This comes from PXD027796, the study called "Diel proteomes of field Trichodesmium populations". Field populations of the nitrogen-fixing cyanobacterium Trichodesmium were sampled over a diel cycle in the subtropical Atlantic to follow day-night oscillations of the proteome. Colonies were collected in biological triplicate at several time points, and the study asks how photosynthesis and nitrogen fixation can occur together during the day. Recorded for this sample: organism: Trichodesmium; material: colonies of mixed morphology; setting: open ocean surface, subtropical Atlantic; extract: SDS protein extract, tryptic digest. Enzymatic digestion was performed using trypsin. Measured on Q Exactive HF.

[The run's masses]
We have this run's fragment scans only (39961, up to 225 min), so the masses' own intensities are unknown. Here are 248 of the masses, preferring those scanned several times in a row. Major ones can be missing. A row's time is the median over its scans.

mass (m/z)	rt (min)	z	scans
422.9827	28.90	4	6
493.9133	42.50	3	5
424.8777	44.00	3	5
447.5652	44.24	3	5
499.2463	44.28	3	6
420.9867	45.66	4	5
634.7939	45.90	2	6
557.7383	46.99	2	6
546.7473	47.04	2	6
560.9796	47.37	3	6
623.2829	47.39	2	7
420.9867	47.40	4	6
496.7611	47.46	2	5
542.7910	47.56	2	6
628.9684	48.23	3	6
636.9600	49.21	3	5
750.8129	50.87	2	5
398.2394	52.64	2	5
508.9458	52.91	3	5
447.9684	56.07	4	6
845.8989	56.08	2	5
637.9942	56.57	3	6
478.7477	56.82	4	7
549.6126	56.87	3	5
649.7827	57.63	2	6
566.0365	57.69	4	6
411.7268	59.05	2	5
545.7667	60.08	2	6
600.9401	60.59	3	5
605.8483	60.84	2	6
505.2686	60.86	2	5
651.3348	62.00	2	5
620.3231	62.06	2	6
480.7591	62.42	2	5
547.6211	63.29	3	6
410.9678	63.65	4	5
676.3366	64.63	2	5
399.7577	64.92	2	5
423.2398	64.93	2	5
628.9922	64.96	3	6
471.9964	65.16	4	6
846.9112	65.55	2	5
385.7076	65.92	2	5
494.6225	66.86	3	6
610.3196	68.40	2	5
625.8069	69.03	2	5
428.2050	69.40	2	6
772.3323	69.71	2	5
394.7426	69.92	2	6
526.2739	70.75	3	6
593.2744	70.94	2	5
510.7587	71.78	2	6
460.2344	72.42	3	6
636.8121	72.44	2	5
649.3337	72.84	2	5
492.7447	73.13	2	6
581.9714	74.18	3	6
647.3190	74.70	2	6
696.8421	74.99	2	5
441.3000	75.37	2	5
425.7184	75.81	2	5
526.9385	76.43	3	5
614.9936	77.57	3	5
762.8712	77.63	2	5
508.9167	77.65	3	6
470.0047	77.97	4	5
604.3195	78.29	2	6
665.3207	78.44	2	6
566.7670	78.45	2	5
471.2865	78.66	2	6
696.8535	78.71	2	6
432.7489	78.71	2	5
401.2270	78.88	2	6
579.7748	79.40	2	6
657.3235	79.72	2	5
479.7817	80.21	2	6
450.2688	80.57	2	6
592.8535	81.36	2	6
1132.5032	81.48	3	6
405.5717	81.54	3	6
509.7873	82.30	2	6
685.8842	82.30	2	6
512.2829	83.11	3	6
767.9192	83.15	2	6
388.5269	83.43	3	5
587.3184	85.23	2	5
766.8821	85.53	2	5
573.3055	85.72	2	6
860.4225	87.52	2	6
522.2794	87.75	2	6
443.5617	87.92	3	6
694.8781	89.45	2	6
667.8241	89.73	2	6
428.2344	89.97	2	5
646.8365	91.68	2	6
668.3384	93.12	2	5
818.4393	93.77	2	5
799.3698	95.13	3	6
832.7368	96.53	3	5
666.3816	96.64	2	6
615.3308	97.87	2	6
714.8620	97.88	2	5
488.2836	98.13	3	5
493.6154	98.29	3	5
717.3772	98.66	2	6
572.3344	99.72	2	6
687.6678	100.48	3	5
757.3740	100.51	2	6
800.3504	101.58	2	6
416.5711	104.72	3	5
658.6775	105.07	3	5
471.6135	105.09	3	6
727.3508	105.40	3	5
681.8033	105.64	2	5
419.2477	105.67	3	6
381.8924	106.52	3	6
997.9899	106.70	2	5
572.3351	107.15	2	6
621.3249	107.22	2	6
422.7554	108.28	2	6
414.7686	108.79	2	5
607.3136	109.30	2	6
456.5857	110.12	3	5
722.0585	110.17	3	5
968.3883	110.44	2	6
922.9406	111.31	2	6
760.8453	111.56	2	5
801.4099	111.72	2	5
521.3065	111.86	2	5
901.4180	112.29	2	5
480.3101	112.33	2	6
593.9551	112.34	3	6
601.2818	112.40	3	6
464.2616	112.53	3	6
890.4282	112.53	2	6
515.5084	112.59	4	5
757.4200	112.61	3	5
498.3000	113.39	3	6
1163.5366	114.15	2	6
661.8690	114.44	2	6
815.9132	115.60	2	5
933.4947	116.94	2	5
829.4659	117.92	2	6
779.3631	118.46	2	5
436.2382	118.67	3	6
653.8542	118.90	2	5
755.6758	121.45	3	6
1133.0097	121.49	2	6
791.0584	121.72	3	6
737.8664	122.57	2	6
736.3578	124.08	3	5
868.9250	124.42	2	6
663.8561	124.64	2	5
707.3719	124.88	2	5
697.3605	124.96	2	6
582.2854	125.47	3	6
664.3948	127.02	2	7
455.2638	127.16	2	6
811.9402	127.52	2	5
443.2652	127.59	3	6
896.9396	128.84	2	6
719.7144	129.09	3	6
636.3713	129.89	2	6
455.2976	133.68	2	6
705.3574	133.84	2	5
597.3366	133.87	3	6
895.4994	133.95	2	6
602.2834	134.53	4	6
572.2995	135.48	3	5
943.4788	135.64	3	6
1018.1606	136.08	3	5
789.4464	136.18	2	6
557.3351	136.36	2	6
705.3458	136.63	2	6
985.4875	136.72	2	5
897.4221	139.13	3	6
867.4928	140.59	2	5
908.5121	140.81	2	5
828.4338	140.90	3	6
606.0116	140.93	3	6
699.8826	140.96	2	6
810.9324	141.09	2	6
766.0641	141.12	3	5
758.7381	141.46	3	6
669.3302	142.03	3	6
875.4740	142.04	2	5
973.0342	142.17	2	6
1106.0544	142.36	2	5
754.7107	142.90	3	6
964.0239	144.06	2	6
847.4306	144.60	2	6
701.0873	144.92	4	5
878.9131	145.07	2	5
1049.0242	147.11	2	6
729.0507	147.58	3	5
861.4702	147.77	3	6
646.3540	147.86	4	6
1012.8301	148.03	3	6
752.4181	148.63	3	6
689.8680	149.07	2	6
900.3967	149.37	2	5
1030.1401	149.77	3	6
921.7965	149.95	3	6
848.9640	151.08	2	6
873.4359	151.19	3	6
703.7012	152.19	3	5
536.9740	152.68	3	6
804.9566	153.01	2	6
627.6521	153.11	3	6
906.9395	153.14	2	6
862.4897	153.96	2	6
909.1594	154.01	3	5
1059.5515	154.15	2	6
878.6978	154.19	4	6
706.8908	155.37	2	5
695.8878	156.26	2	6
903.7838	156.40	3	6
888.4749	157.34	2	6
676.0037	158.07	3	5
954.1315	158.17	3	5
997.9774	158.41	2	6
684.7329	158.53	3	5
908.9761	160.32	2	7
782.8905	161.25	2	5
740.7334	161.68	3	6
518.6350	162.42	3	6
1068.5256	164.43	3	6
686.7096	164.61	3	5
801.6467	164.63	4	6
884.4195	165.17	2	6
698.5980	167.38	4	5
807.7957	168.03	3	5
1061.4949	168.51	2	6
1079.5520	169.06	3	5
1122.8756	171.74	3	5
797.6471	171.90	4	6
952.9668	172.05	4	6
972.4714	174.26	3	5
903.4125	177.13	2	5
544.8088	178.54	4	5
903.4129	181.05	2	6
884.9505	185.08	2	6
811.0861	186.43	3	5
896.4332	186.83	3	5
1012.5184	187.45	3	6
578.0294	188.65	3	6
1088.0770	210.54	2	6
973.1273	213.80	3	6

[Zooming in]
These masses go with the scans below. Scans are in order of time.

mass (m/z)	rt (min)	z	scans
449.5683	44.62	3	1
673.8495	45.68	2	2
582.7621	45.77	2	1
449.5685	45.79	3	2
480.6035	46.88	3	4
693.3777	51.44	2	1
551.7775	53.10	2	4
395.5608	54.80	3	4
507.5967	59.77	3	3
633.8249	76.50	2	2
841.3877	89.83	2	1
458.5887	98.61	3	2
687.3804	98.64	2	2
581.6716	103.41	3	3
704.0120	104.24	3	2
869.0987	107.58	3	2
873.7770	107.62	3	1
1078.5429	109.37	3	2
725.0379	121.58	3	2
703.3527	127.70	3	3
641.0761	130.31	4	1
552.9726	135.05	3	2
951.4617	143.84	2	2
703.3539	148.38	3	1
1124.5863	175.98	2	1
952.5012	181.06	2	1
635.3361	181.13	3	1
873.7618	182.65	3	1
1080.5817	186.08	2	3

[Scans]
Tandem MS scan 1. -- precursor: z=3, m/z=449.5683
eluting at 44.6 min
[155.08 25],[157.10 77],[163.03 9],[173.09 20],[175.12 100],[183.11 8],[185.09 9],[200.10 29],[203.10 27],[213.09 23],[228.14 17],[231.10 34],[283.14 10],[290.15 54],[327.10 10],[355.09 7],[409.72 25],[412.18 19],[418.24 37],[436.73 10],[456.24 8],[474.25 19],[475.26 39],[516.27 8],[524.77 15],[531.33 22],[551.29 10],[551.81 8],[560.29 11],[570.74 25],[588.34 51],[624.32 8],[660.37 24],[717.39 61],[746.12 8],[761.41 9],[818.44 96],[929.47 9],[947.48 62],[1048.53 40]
Ions assigned: 175.12 -> y1+; 818.44 -> y6+; 157.10 -> b2+; 947.48 -> y7+; 717.39 -> y5+; 290.15 -> y2+; 588.34 -> y4+; 1048.53 -> y8+; 475.26 -> y3+; 231.10 -> internal TE; 200.10 -> internal GAA; 203.10 -> internal TE-CO; 409.72 -> y6++; 155.08 -> internal AT-H2O; 213.09 -> internal TE-H2O; 173.09 -> internal AT; 474.25 -> y7++; 228.14 -> b3+; 524.77 -> y8++; 560.29 -> y9++; 551.29 -> y9-H2O++; 929.47 -> y7-H2O+; 624.32 -> y11++
Call: VGAATETELK(cam)DR [55%]; alternatively VGAATETE(cam)LKDR [15%]

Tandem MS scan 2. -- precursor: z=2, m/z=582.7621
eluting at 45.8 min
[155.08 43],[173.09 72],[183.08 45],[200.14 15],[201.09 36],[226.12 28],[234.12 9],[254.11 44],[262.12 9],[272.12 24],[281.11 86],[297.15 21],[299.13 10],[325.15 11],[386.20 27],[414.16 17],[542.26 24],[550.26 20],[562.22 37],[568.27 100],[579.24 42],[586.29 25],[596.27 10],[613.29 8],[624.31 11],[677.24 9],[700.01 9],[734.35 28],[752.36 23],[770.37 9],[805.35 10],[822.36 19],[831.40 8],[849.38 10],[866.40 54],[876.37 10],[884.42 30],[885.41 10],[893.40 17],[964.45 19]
Ions assigned: 568.27 -> b6-H2O+; 281.11 -> y2+; 173.09 -> a2+; 866.40 -> b9-H2O+; 183.08 -> b2-H2O+; 254.11 -> b3-H2O+; 579.24 -> y5+; 562.22 -> y5-NH3+; 201.09 -> b2+; 884.42 -> b9+; 386.20 -> internal AAKD; 586.29 -> b6+; 272.12 -> b3+; 752.36 -> b8-H2O+; 822.36 -> y7+; 964.45 -> y9+; 414.16 -> internal DPSN; 893.40 -> y8+; 200.14 -> internal AK; 325.15 -> b4-H2O+; 299.13 -> internal PSN; 876.37 -> y8-NH3+; 805.35 -> y7-NH3+; 262.12 -> internal NF; 677.24 -> y6-NH3+; 770.37 -> b8+; 234.12 -> internal NF-CO
Call: EAAAKDPSNFD [99%]

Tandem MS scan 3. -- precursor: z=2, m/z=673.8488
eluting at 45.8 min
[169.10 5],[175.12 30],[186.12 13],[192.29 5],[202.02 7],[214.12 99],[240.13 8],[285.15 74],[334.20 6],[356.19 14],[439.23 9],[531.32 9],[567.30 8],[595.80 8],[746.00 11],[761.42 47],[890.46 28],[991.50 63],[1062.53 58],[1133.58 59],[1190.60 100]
Ions assigned: 1190.60 -> y11+; 214.12 -> b2+; 285.15 -> b3+; 991.50 -> y8+; 1133.58 -> y10+; 1062.53 -> y9+; 761.42 -> y6+; 175.12 -> y1+; 890.46 -> y7+; 356.19 -> b4+; 186.12 -> a2+; 439.23 -> b5-H2O+; 531.32 -> y4+; 567.30 -> y10++; 595.80 -> y11++
Call: (cam)-VGAATETELKDR [85%]

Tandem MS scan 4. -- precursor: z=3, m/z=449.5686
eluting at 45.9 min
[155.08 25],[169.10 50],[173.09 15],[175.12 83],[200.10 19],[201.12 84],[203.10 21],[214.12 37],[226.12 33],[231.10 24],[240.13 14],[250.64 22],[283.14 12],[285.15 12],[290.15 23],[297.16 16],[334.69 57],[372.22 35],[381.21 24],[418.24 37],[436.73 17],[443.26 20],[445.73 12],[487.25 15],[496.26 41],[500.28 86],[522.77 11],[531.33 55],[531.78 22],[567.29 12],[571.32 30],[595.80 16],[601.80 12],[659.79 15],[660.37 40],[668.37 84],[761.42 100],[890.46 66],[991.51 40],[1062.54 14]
Same neutral mass as scan 3, in a different charge state and at about the same time. Shared peaks include that scan's y1+, y4+, y6+, y7+, y8+, y9+, y10++ and y11++.
Ions assigned: 761.42 -> y6+; 175.12 -> y1+; 890.46 -> y7+; 531.33 -> y4+; 496.26 -> y8++; 991.51 -> y8+; 660.37 -> y5+; 214.12 -> b2+; 418.24 -> y3+; 155.08 -> internal AT-H2O; 381.21 -> y6++; 231.10 -> internal TE; 290.15 -> y2+; 531.78 -> y9++; 203.10 -> internal TE-CO; 200.10 -> internal GAA; 436.73 -> y7-H2O++; 595.80 -> y11++; 487.25 -> y8-H2O++; 173.09 -> internal AT; 1062.54 -> y9+; 567.29 -> y10++; 285.15 -> b3+; 445.73 -> y7++; 522.77 -> y9-H2O++
Call: (cam)-VGAATETELKDR [85%]

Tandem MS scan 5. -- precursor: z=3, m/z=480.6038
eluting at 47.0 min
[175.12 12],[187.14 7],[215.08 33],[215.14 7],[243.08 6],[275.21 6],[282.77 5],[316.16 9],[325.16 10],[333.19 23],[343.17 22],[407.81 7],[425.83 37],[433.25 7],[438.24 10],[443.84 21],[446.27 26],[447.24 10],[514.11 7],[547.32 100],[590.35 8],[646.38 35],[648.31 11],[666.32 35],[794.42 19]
Ions assigned: 547.32 -> y5+; 666.32 -> b6+; 646.38 -> y6+; 446.27 -> y4+; 333.19 -> y3+; 343.17 -> b3+; 794.42 -> b7+; 175.12 -> y1+; 648.31 -> b6-H2O+; 325.16 -> b3-H2O+; 438.24 -> b8-H2O++; 447.24 -> b8++; 316.16 -> y3-NH3+; 187.14 -> internal TL-CO; 215.14 -> internal TL
Call: EGRPPEKVTLTGR [99%]

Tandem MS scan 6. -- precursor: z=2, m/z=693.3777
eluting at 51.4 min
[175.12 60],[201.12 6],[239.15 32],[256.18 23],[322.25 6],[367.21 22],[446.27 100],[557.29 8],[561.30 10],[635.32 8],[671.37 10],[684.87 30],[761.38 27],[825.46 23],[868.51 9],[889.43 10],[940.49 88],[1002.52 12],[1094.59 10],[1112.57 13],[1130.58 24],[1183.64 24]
Ions assigned: 446.27 -> y4+; 940.49 -> b8+; 175.12 -> y1+; 239.15 -> b2-NH3+; 684.87 -> precursor-NH3++; 761.38 -> y7+; 1130.58 -> y10+; 825.46 -> b7+; 256.18 -> b2+; 367.21 -> b3-NH3+; 1112.57 -> b10+; 1002.52 -> y9+; 561.30 -> y5+; 889.43 -> y8+; 635.32 -> y11-NH3++; 557.29 -> y10-NH3++; 201.12 -> internal TV
Call: VRQLQAEDATVR [99%]

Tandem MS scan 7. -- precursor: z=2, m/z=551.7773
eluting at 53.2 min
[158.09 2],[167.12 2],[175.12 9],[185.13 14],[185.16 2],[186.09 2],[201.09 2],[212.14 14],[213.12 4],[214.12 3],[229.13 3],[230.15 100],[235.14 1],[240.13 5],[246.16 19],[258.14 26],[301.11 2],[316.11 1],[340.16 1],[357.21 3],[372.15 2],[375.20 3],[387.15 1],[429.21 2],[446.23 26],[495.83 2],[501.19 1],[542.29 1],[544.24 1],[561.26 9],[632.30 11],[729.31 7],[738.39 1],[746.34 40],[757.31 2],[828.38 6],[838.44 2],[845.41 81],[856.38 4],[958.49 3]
Ions assigned: 230.15 -> a2+; 845.41 -> y8+; 746.34 -> y7+; 446.23 -> y4+; 258.14 -> b2+; 246.16 -> y2+; 632.30 -> y6+; 175.12 -> y1+; 561.26 -> y5+; 729.31 -> y7-NH3+; 828.38 -> y8-NH3+; 240.13 -> b2-H2O+; 375.20 -> y3+; 357.21 -> b3+; 229.13 -> y2-NH3+; 214.12 -> internal VN; 958.49 -> y9+; 158.09 -> y1-NH3+; 372.15 -> internal NADA; 186.09 -> internal NA; 301.11 -> internal NAD; 201.09 -> internal AE; 429.21 -> y4-NH3+; 387.15 -> internal ADAE; 316.11 -> internal DAE; 542.29 -> b5+; 544.24 -> y5-NH3+
Call: (cam)-SIVNADAEAR [85%]

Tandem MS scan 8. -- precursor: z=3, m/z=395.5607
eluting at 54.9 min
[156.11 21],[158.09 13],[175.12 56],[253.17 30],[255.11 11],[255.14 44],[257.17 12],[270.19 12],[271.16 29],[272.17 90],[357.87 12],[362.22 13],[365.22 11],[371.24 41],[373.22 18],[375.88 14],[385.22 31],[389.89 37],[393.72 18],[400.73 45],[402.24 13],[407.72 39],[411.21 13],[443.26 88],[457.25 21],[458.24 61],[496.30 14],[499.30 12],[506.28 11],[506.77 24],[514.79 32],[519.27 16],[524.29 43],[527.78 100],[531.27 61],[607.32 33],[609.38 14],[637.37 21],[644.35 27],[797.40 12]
Ions assigned: 527.78 -> y8-NH3++; 272.17 -> y2+; 531.27 -> y4+; 458.24 -> y7++; 175.12 -> y1+; 400.73 -> y6++; 255.14 -> y2-NH3+; 524.29 -> b4-NH3+; 371.24 -> y3+; 407.72 -> b6++; 389.89 -> precursor-NH3+++; 385.22 -> b3+; 253.17 -> b2-NH3+; 271.16 -> b4++; 644.35 -> y5+; 457.25 -> b7++; 637.37 -> b5-NH3+; 158.09 -> y1-NH3+; 270.19 -> b2+; 797.40 -> b6-NH3+; 357.87 -> y8+++
Call: IRDRLC(cam)VPR [99%]

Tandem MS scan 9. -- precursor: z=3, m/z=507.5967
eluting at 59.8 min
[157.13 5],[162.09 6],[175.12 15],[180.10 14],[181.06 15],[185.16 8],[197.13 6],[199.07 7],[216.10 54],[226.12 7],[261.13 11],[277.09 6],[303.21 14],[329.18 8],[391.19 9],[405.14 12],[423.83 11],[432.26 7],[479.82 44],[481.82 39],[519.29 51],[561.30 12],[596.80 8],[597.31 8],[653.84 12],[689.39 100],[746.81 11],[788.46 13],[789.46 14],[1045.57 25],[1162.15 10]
Ions assigned: no assignments
Call: unassigned

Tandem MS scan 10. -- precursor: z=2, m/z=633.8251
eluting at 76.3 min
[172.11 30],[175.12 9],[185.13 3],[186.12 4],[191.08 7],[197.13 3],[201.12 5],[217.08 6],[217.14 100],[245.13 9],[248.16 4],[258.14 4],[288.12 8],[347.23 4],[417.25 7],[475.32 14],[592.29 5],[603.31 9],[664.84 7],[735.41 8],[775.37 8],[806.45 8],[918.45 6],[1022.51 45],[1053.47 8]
Ions assigned: no assignments
Call: unassigned

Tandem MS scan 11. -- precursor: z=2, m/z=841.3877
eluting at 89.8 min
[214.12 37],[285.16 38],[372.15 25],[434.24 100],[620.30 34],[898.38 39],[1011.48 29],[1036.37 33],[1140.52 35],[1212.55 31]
Ions assigned: 434.24 -> y4+; 898.38 -> y8+; 285.16 -> b3+; 214.12 -> b2+; 1140.52 -> y10+; 620.30 -> y6+; 1011.48 -> y9+; 372.15 -> internal NAAD
Call: VNAADAEIYDADGTTR [90%]

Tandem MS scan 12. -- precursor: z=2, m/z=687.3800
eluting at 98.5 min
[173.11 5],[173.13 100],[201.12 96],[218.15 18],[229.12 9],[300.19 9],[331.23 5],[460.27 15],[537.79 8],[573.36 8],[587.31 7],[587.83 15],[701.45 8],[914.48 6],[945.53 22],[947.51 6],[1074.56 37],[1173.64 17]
Ions assigned: 173.13 -> a2+; 201.12 -> b2+; 1074.56 -> y9+; 945.53 -> y8+; 218.15 -> y2+; 1173.64 -> y10+; 460.27 -> y4+; 300.19 -> b3+; 229.12 -> internal VE; 573.36 -> y5+; 701.45 -> y6+; 537.79 -> y9++; 587.31 -> y10++; 914.48 -> b8+; 331.23 -> y3+
Call: SLVEEDKIELAK [85%]; alternatively SLVEEDKLELAK [15%]

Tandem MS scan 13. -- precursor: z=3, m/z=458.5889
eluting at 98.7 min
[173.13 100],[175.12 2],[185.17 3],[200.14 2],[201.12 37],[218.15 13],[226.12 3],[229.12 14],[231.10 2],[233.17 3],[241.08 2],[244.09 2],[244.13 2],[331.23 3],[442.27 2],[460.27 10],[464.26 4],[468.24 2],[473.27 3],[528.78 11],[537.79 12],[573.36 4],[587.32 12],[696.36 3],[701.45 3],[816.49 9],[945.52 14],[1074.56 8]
The same neutral mass as scan 12, at another charge and at about the same time. Shared peaks include scan 12's y3+, y4+, y5+, y6+, y8+, y9+, y9++ and y10++.
Ions assigned: 173.13 -> a2+; 201.12 -> b2+; 945.52 -> y8+; 229.12 -> internal VE; 218.15 -> y2+; 537.79 -> y9++; 587.32 -> y10++; 528.78 -> y9-H2O++; 460.27 -> y4+; 816.49 -> y7+; 1074.56 -> y9+; 464.26 -> y8-H2O++; 573.36 -> y5+; 331.23 -> y3+; 701.45 -> y6+; 473.27 -> y8++; 442.27 -> y4-H2O+; 200.14 -> y2-H2O+; 244.13 -> internal DK
Call: SLVEEDKIELAK [85%]; alternatively SLVEEDKLELAK [15%]

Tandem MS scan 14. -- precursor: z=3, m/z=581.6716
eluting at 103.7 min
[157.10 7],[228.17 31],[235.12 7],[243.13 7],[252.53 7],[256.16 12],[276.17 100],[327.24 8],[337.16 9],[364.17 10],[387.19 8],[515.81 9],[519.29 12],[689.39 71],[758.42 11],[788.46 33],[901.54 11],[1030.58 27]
Ions assigned: 276.17 -> y2+; 689.39 -> y6+; 788.46 -> y7+; 228.17 -> b2+; 1030.58 -> y9+; 519.29 -> y4+; 758.42 -> y14++; 901.54 -> y8+; 515.81 -> y9++; 327.24 -> b3+; 387.19 -> internal VGET; 157.10 -> internal VG; 243.13 -> internal EL
Call: VKVGETVELVGIKDTR [99%]

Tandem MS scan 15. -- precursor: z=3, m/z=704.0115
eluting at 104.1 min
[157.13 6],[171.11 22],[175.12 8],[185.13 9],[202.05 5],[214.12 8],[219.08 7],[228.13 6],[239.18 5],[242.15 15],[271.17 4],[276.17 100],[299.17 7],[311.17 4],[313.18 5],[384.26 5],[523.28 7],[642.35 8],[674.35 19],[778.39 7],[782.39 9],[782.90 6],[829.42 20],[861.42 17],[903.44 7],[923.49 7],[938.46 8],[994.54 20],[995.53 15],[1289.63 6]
Ions assigned: 276.17 -> y2+; 171.11 -> b2+; 829.42 -> y16-CH4SO++; 674.35 -> y12++; 861.42 -> y16++; 242.15 -> b3+; 782.39 -> y14++; 175.12 -> y1+; 642.35 -> y12-CH4SO++; 219.08 -> internal AM(ox)
Call: AVAM(ox)SATDGLVRGM(ox)EVVDTR [90%]

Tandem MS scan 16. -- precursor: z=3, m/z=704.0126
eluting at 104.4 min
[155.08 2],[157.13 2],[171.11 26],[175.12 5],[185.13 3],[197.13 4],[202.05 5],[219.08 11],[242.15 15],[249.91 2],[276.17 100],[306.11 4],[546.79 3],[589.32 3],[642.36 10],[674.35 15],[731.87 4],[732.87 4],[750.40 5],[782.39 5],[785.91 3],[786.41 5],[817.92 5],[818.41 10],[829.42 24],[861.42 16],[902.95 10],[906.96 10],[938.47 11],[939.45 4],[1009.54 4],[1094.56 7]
Same precursor as scan 15 and at about the same time. Recurring here: scan 15's b2+, b3+, y1+, y2+, y12++, y14++ and y16++.
Ions assigned: 276.17 -> y2+; 171.11 -> b2+; 829.42 -> y16-CH4SO++; 861.42 -> y16++; 242.15 -> b3+; 674.35 -> y12++; 219.08 -> internal AM(ox); 642.36 -> y12-CH4SO++; 817.92 -> y15++; 175.12 -> y1+; 782.39 -> y14++; 786.41 -> y15-CH4SO++ isotope; 731.87 -> y13++; 306.11 -> internal AM(ox)S; 785.91 -> y15-CH4SO++; 589.32 -> y5+
Call: AVAM(ox)SATDGLVRGM(ox)EVVDTR [99%]

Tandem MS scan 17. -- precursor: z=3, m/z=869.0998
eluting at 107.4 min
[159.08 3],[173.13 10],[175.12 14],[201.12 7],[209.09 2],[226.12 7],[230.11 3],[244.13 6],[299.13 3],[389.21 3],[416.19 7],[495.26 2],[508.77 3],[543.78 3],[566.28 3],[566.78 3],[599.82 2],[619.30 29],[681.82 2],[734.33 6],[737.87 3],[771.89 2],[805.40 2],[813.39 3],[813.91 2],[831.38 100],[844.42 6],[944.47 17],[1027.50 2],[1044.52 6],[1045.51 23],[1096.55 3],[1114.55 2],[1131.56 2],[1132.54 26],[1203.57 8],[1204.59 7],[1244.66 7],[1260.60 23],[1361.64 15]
Ions assigned: 831.38 -> y7+; 619.30 -> y5+; 1132.54 -> y10+; 1045.51 -> y9+; 1260.60 -> y12+; 944.47 -> y8+; 1361.64 -> y13+; 175.12 -> y1+; 173.13 -> internal SI-CO; 1203.57 -> y11+; 201.12 -> internal SI; 226.12 -> b2-H2O+; 416.19 -> y7++; 844.42 -> b8+; 734.33 -> y6+; 1044.52 -> b10+; 244.13 -> b2+; 389.21 -> y3+; 566.78 -> y10++; 566.28 -> b11++; 737.87 -> y14++; 159.08 -> internal GT; 230.11 -> b5++; 1131.56 -> b11+; 1027.50 -> b10-NH3+; 771.89 -> b16-H2O++
Call: DKGTGKEQSISITGASTLPDTEVDR [99%]

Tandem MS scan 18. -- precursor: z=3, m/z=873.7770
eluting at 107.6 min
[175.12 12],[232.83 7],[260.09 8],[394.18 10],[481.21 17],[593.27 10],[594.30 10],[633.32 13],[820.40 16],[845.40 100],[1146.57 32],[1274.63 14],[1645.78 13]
Ions assigned: 845.40 -> y7+; 1146.57 -> y10+; 633.32 -> y5+; 175.12 -> y1+
Call: DKGTGKEQSISITGASTLPDTEVER [45%]; alternatively DKGTGKEQSISITGASTLPDTEVD(me)R [10%]; alternatively DKGTGKEQSISITGASTLPDTE(me)VDR [5%]

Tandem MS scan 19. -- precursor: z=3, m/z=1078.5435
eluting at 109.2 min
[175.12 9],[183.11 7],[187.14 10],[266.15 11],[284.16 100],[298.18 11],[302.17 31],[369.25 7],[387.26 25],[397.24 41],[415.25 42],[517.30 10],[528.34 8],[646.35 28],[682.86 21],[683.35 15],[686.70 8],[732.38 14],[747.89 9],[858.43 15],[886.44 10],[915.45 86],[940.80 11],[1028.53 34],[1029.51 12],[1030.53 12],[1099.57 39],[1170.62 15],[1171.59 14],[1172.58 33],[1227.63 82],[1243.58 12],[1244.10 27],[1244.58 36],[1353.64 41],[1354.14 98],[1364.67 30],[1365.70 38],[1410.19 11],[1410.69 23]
Ions assigned: 284.16 -> b3-H2O+; 1354.14 -> y27++ isotope; 915.45 -> y9+; 1227.63 -> y13+; 415.25 -> b4+; 1353.64 -> y27++; 397.24 -> b4-H2O+; 1099.57 -> y11+; 1028.53 -> y10+; 302.17 -> b3+; 1364.67 -> y14+; 646.35 -> y6+; 387.26 -> a4+; 1410.69 -> y28++ isotope; 682.86 -> y14++; 858.43 -> y8+; 1170.62 -> y12+; 1171.59 -> y23++; 732.38 -> y15++; 1410.19 -> y28++; 517.30 -> y5+; 175.12 -> y1+; 528.34 -> b5+; 183.11 -> b2-H2O+
Call: VTTIIGYGSPNKADTHDVHGAALGPDEVAATR [45%]; alternatively VTTLIGYGSPNKADTHDVHGAALGPDEVAATR [45%]

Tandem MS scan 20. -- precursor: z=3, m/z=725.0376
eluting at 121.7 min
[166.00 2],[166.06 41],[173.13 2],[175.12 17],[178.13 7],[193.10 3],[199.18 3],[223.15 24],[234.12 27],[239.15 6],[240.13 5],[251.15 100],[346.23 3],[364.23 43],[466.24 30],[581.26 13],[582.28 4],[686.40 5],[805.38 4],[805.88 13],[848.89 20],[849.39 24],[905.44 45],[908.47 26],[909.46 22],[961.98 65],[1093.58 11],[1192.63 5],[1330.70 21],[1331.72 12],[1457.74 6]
Ions assigned: 251.15 -> b2+; 961.98 -> y17++; 905.44 -> y16++; 364.23 -> b3+; 466.24 -> y3+; 223.15 -> a2+; 849.39 -> y15++ isotope; 848.89 -> y15++; 175.12 -> y1+; 581.26 -> y4+; 805.38 -> y14++; 346.23 -> b3-H2O+
Call: IHLLSGLGINSERSDN(deam)YQR [85%]

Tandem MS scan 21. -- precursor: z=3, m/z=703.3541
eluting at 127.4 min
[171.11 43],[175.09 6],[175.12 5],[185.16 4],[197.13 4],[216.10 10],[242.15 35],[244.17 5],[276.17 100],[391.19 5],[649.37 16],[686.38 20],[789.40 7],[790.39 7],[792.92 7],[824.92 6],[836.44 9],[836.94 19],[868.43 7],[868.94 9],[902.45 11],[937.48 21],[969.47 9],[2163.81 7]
Ions assigned: no assignments
Call: not identified

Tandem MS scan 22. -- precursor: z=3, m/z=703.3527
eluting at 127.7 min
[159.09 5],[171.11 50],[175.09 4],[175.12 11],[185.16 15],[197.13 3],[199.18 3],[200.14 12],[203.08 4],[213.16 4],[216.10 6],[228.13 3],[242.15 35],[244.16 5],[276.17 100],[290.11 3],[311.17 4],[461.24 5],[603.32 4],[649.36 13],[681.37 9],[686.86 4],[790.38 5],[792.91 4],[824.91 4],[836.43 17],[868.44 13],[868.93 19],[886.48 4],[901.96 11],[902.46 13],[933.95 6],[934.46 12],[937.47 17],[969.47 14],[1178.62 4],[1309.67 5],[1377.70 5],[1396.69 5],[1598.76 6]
Ions assigned: 276.17 -> y2+; 171.11 -> b2+; 242.15 -> b3+; 868.93 -> y16++ isotope; 836.43 -> y16-CH4SO++; 937.47 -> y18-CH4SO++; 185.16 -> internal LV-CO; 969.47 -> y18++; 649.36 -> y12-CH4SO++; 902.46 -> y17-CH4SO++ isotope; 868.44 -> y16++; 934.46 -> y17++ isotope; 175.12 -> y1+; 901.96 -> y17-CH4SO++; 681.37 -> y12++; 933.95 -> y17++; 203.08 -> internal AM; 792.91 -> y15-CH4SO++; 824.91 -> y15++; 175.09 -> internal AM-CO; 213.16 -> internal LV; 290.11 -> internal AMS
Call: AVAMSATDGLVRGM(ox)EVVD(me)TR [15%]; alternatively AVAMSATDGLVR(me)GM(ox)EVVDTR [10%]; alternatively AVAMSATDGLVRGM(ox)E(me)VVDTR [10%]

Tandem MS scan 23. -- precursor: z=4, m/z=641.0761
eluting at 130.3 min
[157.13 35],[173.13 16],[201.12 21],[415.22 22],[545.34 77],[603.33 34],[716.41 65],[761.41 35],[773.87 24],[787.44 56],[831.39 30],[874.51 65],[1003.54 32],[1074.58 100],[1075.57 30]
Ions assigned: no assignments
Call: no confident match

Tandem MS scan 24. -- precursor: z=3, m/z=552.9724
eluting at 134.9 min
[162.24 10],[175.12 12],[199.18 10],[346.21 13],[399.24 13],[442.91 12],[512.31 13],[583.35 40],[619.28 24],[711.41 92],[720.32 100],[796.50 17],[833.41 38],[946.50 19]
Ions assigned: 720.32 -> y6+; 711.41 -> b6+; 583.35 -> b5+; 833.41 -> y7+; 619.28 -> y5+; 946.50 -> y8+; 512.31 -> b4+; 399.24 -> b3+; 175.12 -> y1+
Call: RLEIAQILTNNSER [99%]

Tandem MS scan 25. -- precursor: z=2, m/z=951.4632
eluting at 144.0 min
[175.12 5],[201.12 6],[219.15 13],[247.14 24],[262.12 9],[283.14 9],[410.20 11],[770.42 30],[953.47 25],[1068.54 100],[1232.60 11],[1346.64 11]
Ions assigned: 1068.54 -> y11+; 770.42 -> y8+; 953.47 -> y10-H2O+; 247.14 -> b2+; 219.15 -> a2+; 410.20 -> b3+; 262.12 -> internal FN; 175.12 -> y1+
Call: VFYFNYPSNPTGATAPR [90%]

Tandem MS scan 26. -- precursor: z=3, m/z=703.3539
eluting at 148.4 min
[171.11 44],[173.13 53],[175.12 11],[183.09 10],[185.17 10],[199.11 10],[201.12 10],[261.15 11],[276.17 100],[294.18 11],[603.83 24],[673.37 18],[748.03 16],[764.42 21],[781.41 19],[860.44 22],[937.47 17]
Ions assigned: 276.17 -> y2+; 171.11 -> b2+; 860.44 -> y16++; 781.41 -> y14++; 673.37 -> y12++; 175.12 -> y1+
Call: AVAM(ox)SATDGLVRGMEVVD(me)TR [15%]; alternatively AVAM(ox)SATDGLVR(me)GMEVVDTR [10%]; alternatively AVAM(ox)SATDGLVRGME(me)VVDTR [10%]

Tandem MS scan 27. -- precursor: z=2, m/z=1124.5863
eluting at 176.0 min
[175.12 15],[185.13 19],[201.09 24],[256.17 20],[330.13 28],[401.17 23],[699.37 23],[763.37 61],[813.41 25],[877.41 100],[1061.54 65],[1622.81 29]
Ions assigned: 877.41 -> y8+; 1061.54 -> y10+; 763.37 -> y7+; 330.13 -> internal AEE; 813.41 -> y8-CH4SO+; 201.09 -> internal AE; 699.37 -> y7-CH4SO+; 256.17 -> b3+; 185.13 -> b2+
Call: AIAEELGLNYIAINGPEVM(ox)SK [35%]; alternatively AIAEELGLNYIAINGP(ox)EVMSK [5%]

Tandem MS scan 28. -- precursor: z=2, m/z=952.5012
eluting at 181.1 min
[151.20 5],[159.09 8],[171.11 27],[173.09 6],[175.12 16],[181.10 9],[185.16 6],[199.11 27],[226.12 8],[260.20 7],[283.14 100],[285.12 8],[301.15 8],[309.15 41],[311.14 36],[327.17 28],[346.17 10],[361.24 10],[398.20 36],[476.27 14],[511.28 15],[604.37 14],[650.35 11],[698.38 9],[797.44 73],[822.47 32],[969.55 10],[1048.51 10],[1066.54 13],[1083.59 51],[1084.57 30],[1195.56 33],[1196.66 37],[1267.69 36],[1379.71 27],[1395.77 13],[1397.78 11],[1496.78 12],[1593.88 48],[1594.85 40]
Ions assigned: 283.14 -> a2+; 797.44 -> y14++; 1083.59 -> y9+; 1593.88 -> y14+; 309.15 -> internal PTQ-H2O; 1196.66 -> y10+; 398.20 -> internal PTQA; 311.14 -> b2+; 1267.69 -> y11+; 822.47 -> y7+; 327.17 -> internal PTQ; 199.11 -> internal PT; 171.11 -> internal PT-CO; 604.37 -> y5+; 476.27 -> y4+; 1066.54 -> y9-NH3+; 1395.77 -> y12+; 969.55 -> y8+; 361.24 -> y3+; 346.17 -> internal FPT; 698.38 -> y12++; 181.10 -> internal PT-H2O; 260.20 -> y2+
Call: YFPTQALNFAFKDTIK [99%]

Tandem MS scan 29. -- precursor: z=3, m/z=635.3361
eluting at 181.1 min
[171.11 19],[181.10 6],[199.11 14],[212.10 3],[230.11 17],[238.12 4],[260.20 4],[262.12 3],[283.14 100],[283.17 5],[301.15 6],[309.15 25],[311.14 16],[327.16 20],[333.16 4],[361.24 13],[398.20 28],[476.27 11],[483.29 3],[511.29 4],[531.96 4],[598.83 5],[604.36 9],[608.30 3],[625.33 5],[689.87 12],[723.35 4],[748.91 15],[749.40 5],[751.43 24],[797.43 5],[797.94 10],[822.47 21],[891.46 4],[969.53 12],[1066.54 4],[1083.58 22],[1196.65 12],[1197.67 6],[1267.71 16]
Same neutral mass as scan 28, in a different charge state and at about the same time. Recurring here: that scan's y4+, y5+, y7+, y8+, y9+, y10+, y11+ and y14++.
Ions assigned: 283.14 -> a2+; 398.20 -> internal PTQA; 309.15 -> internal PTQ-H2O; 751.43 -> y6+; 1083.58 -> y9+; 822.47 -> y7+; 327.16 -> internal PTQ; 171.11 -> internal PT-CO; 230.11 -> internal TQ; 311.14 -> b2+; 1267.71 -> y11+; 748.91 -> y13++; 199.11 -> internal PT; 361.24 -> y3+; 1196.65 -> y10+; 689.87 -> y12-NH3++; 969.53 -> y8+; 476.27 -> y4+; 604.36 -> y5+; 181.10 -> internal PT-H2O; 301.15 -> internal TQA; 598.83 -> y10++; 797.43 -> y14++; 625.33 -> internal PTQALN; 1066.54 -> y9-NH3+; 333.16 -> internal NFA; 260.20 -> y2+; 531.96 -> y14+++; 511.29 -> internal PTQAL; 212.10 -> internal TQ-H2O; 262.12 -> internal NF
Call: YFPTQALNFAFKDTIK [99%]

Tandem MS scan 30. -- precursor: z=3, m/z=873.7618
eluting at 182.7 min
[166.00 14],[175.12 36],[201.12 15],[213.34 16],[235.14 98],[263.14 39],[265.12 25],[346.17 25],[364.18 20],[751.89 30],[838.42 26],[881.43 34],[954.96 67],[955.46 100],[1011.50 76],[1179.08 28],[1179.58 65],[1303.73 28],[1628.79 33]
Ions assigned: no assignments
Call: not identified

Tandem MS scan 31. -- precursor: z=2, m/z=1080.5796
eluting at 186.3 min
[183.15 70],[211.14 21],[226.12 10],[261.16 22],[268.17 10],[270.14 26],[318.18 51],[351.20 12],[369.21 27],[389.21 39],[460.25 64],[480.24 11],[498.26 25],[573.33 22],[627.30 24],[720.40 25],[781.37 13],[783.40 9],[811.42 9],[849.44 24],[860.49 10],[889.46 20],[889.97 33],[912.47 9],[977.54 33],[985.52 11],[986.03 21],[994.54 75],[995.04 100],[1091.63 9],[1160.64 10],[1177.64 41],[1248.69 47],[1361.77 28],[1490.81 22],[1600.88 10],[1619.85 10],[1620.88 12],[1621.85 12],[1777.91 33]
Ions assigned: 995.04 -> y19++ isotope; 994.54 -> y19++; 183.15 -> internal PI-CO; 460.25 -> y5+; 318.18 -> y3+; 1248.69 -> y12+; 1177.64 -> y11+; 389.21 -> y4+; 889.97 -> y17++ isotope; 977.54 -> y9+; 1777.91 -> y17+; 1361.77 -> y13+; 369.21 -> internal PIGT; 270.14 -> b3+; 498.26 -> internal PIGTE; 720.40 -> y7+; 627.30 -> internal PIGTEE; 849.44 -> y8+; 261.16 -> y2+; 1490.81 -> y14+; 573.33 -> y6+; 211.14 -> internal PI; 986.03 -> y19-NH3++; 889.46 -> y17++; 781.37 -> b8-H2O+; 985.52 -> y19-H2O++; 268.17 -> internal PIG; 1619.85 -> y15+; 1160.64 -> y11-NH3+; 912.47 -> b9+
Call: TAPIGTEELASLKEFIAAGNK [99%]

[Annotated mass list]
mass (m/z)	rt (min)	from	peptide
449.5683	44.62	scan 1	VGAATETELK(cam)DR (uncertain)
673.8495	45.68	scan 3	(cam)-VGAATETELKDR
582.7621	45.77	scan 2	EAAAKDPSNFD
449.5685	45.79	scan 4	(cam)-VGAATETELKDR
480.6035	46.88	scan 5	EGRPPEKVTLTGR
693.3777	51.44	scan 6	VRQLQAEDATVR
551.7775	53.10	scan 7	(cam)-SIVNADAEAR
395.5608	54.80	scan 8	IRDRLC(cam)VPR
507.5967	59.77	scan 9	unknown
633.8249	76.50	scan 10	unknown
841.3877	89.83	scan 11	VNAADAEIYDADGTTR
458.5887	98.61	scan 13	SLVEEDKIELAK
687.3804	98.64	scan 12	SLVEEDKIELAK
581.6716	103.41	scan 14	VKVGETVELVGIKDTR
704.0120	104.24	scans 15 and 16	AVAM(ox)SATDGLVRGM(ox)EVVDTR
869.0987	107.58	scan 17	DKGTGKEQSISITGASTLPDTEVDR
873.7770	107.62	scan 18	DKGTGKEQSISITGASTLPDTEVER (only a guess)
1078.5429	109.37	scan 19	VTTIIGYGSPNKADTHDVHGAALGPDEVAATR (I or L uncertain)
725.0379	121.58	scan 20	IHLLSGLGINSERSDN(deam)YQR
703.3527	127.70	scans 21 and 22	AVAMSATDGLVRGM(ox)EVVD(me)TR (only a guess)
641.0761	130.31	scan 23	unknown
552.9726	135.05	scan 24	RLEIAQILTNNSER
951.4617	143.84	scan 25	VFYFNYPSNPTGATAPR
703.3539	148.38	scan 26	AVAM(ox)SATDGLVRGMEVVD(me)TR (only a guess)
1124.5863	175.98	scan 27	AIAEELGLNYIAINGPEVM(ox)SK (only a guess)
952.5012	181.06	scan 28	YFPTQALNFAFKDTIK
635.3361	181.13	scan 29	YFPTQALNFAFKDTIK
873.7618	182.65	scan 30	unknown
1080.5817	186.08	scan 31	TAPIGTEELASLKEFIAAGNK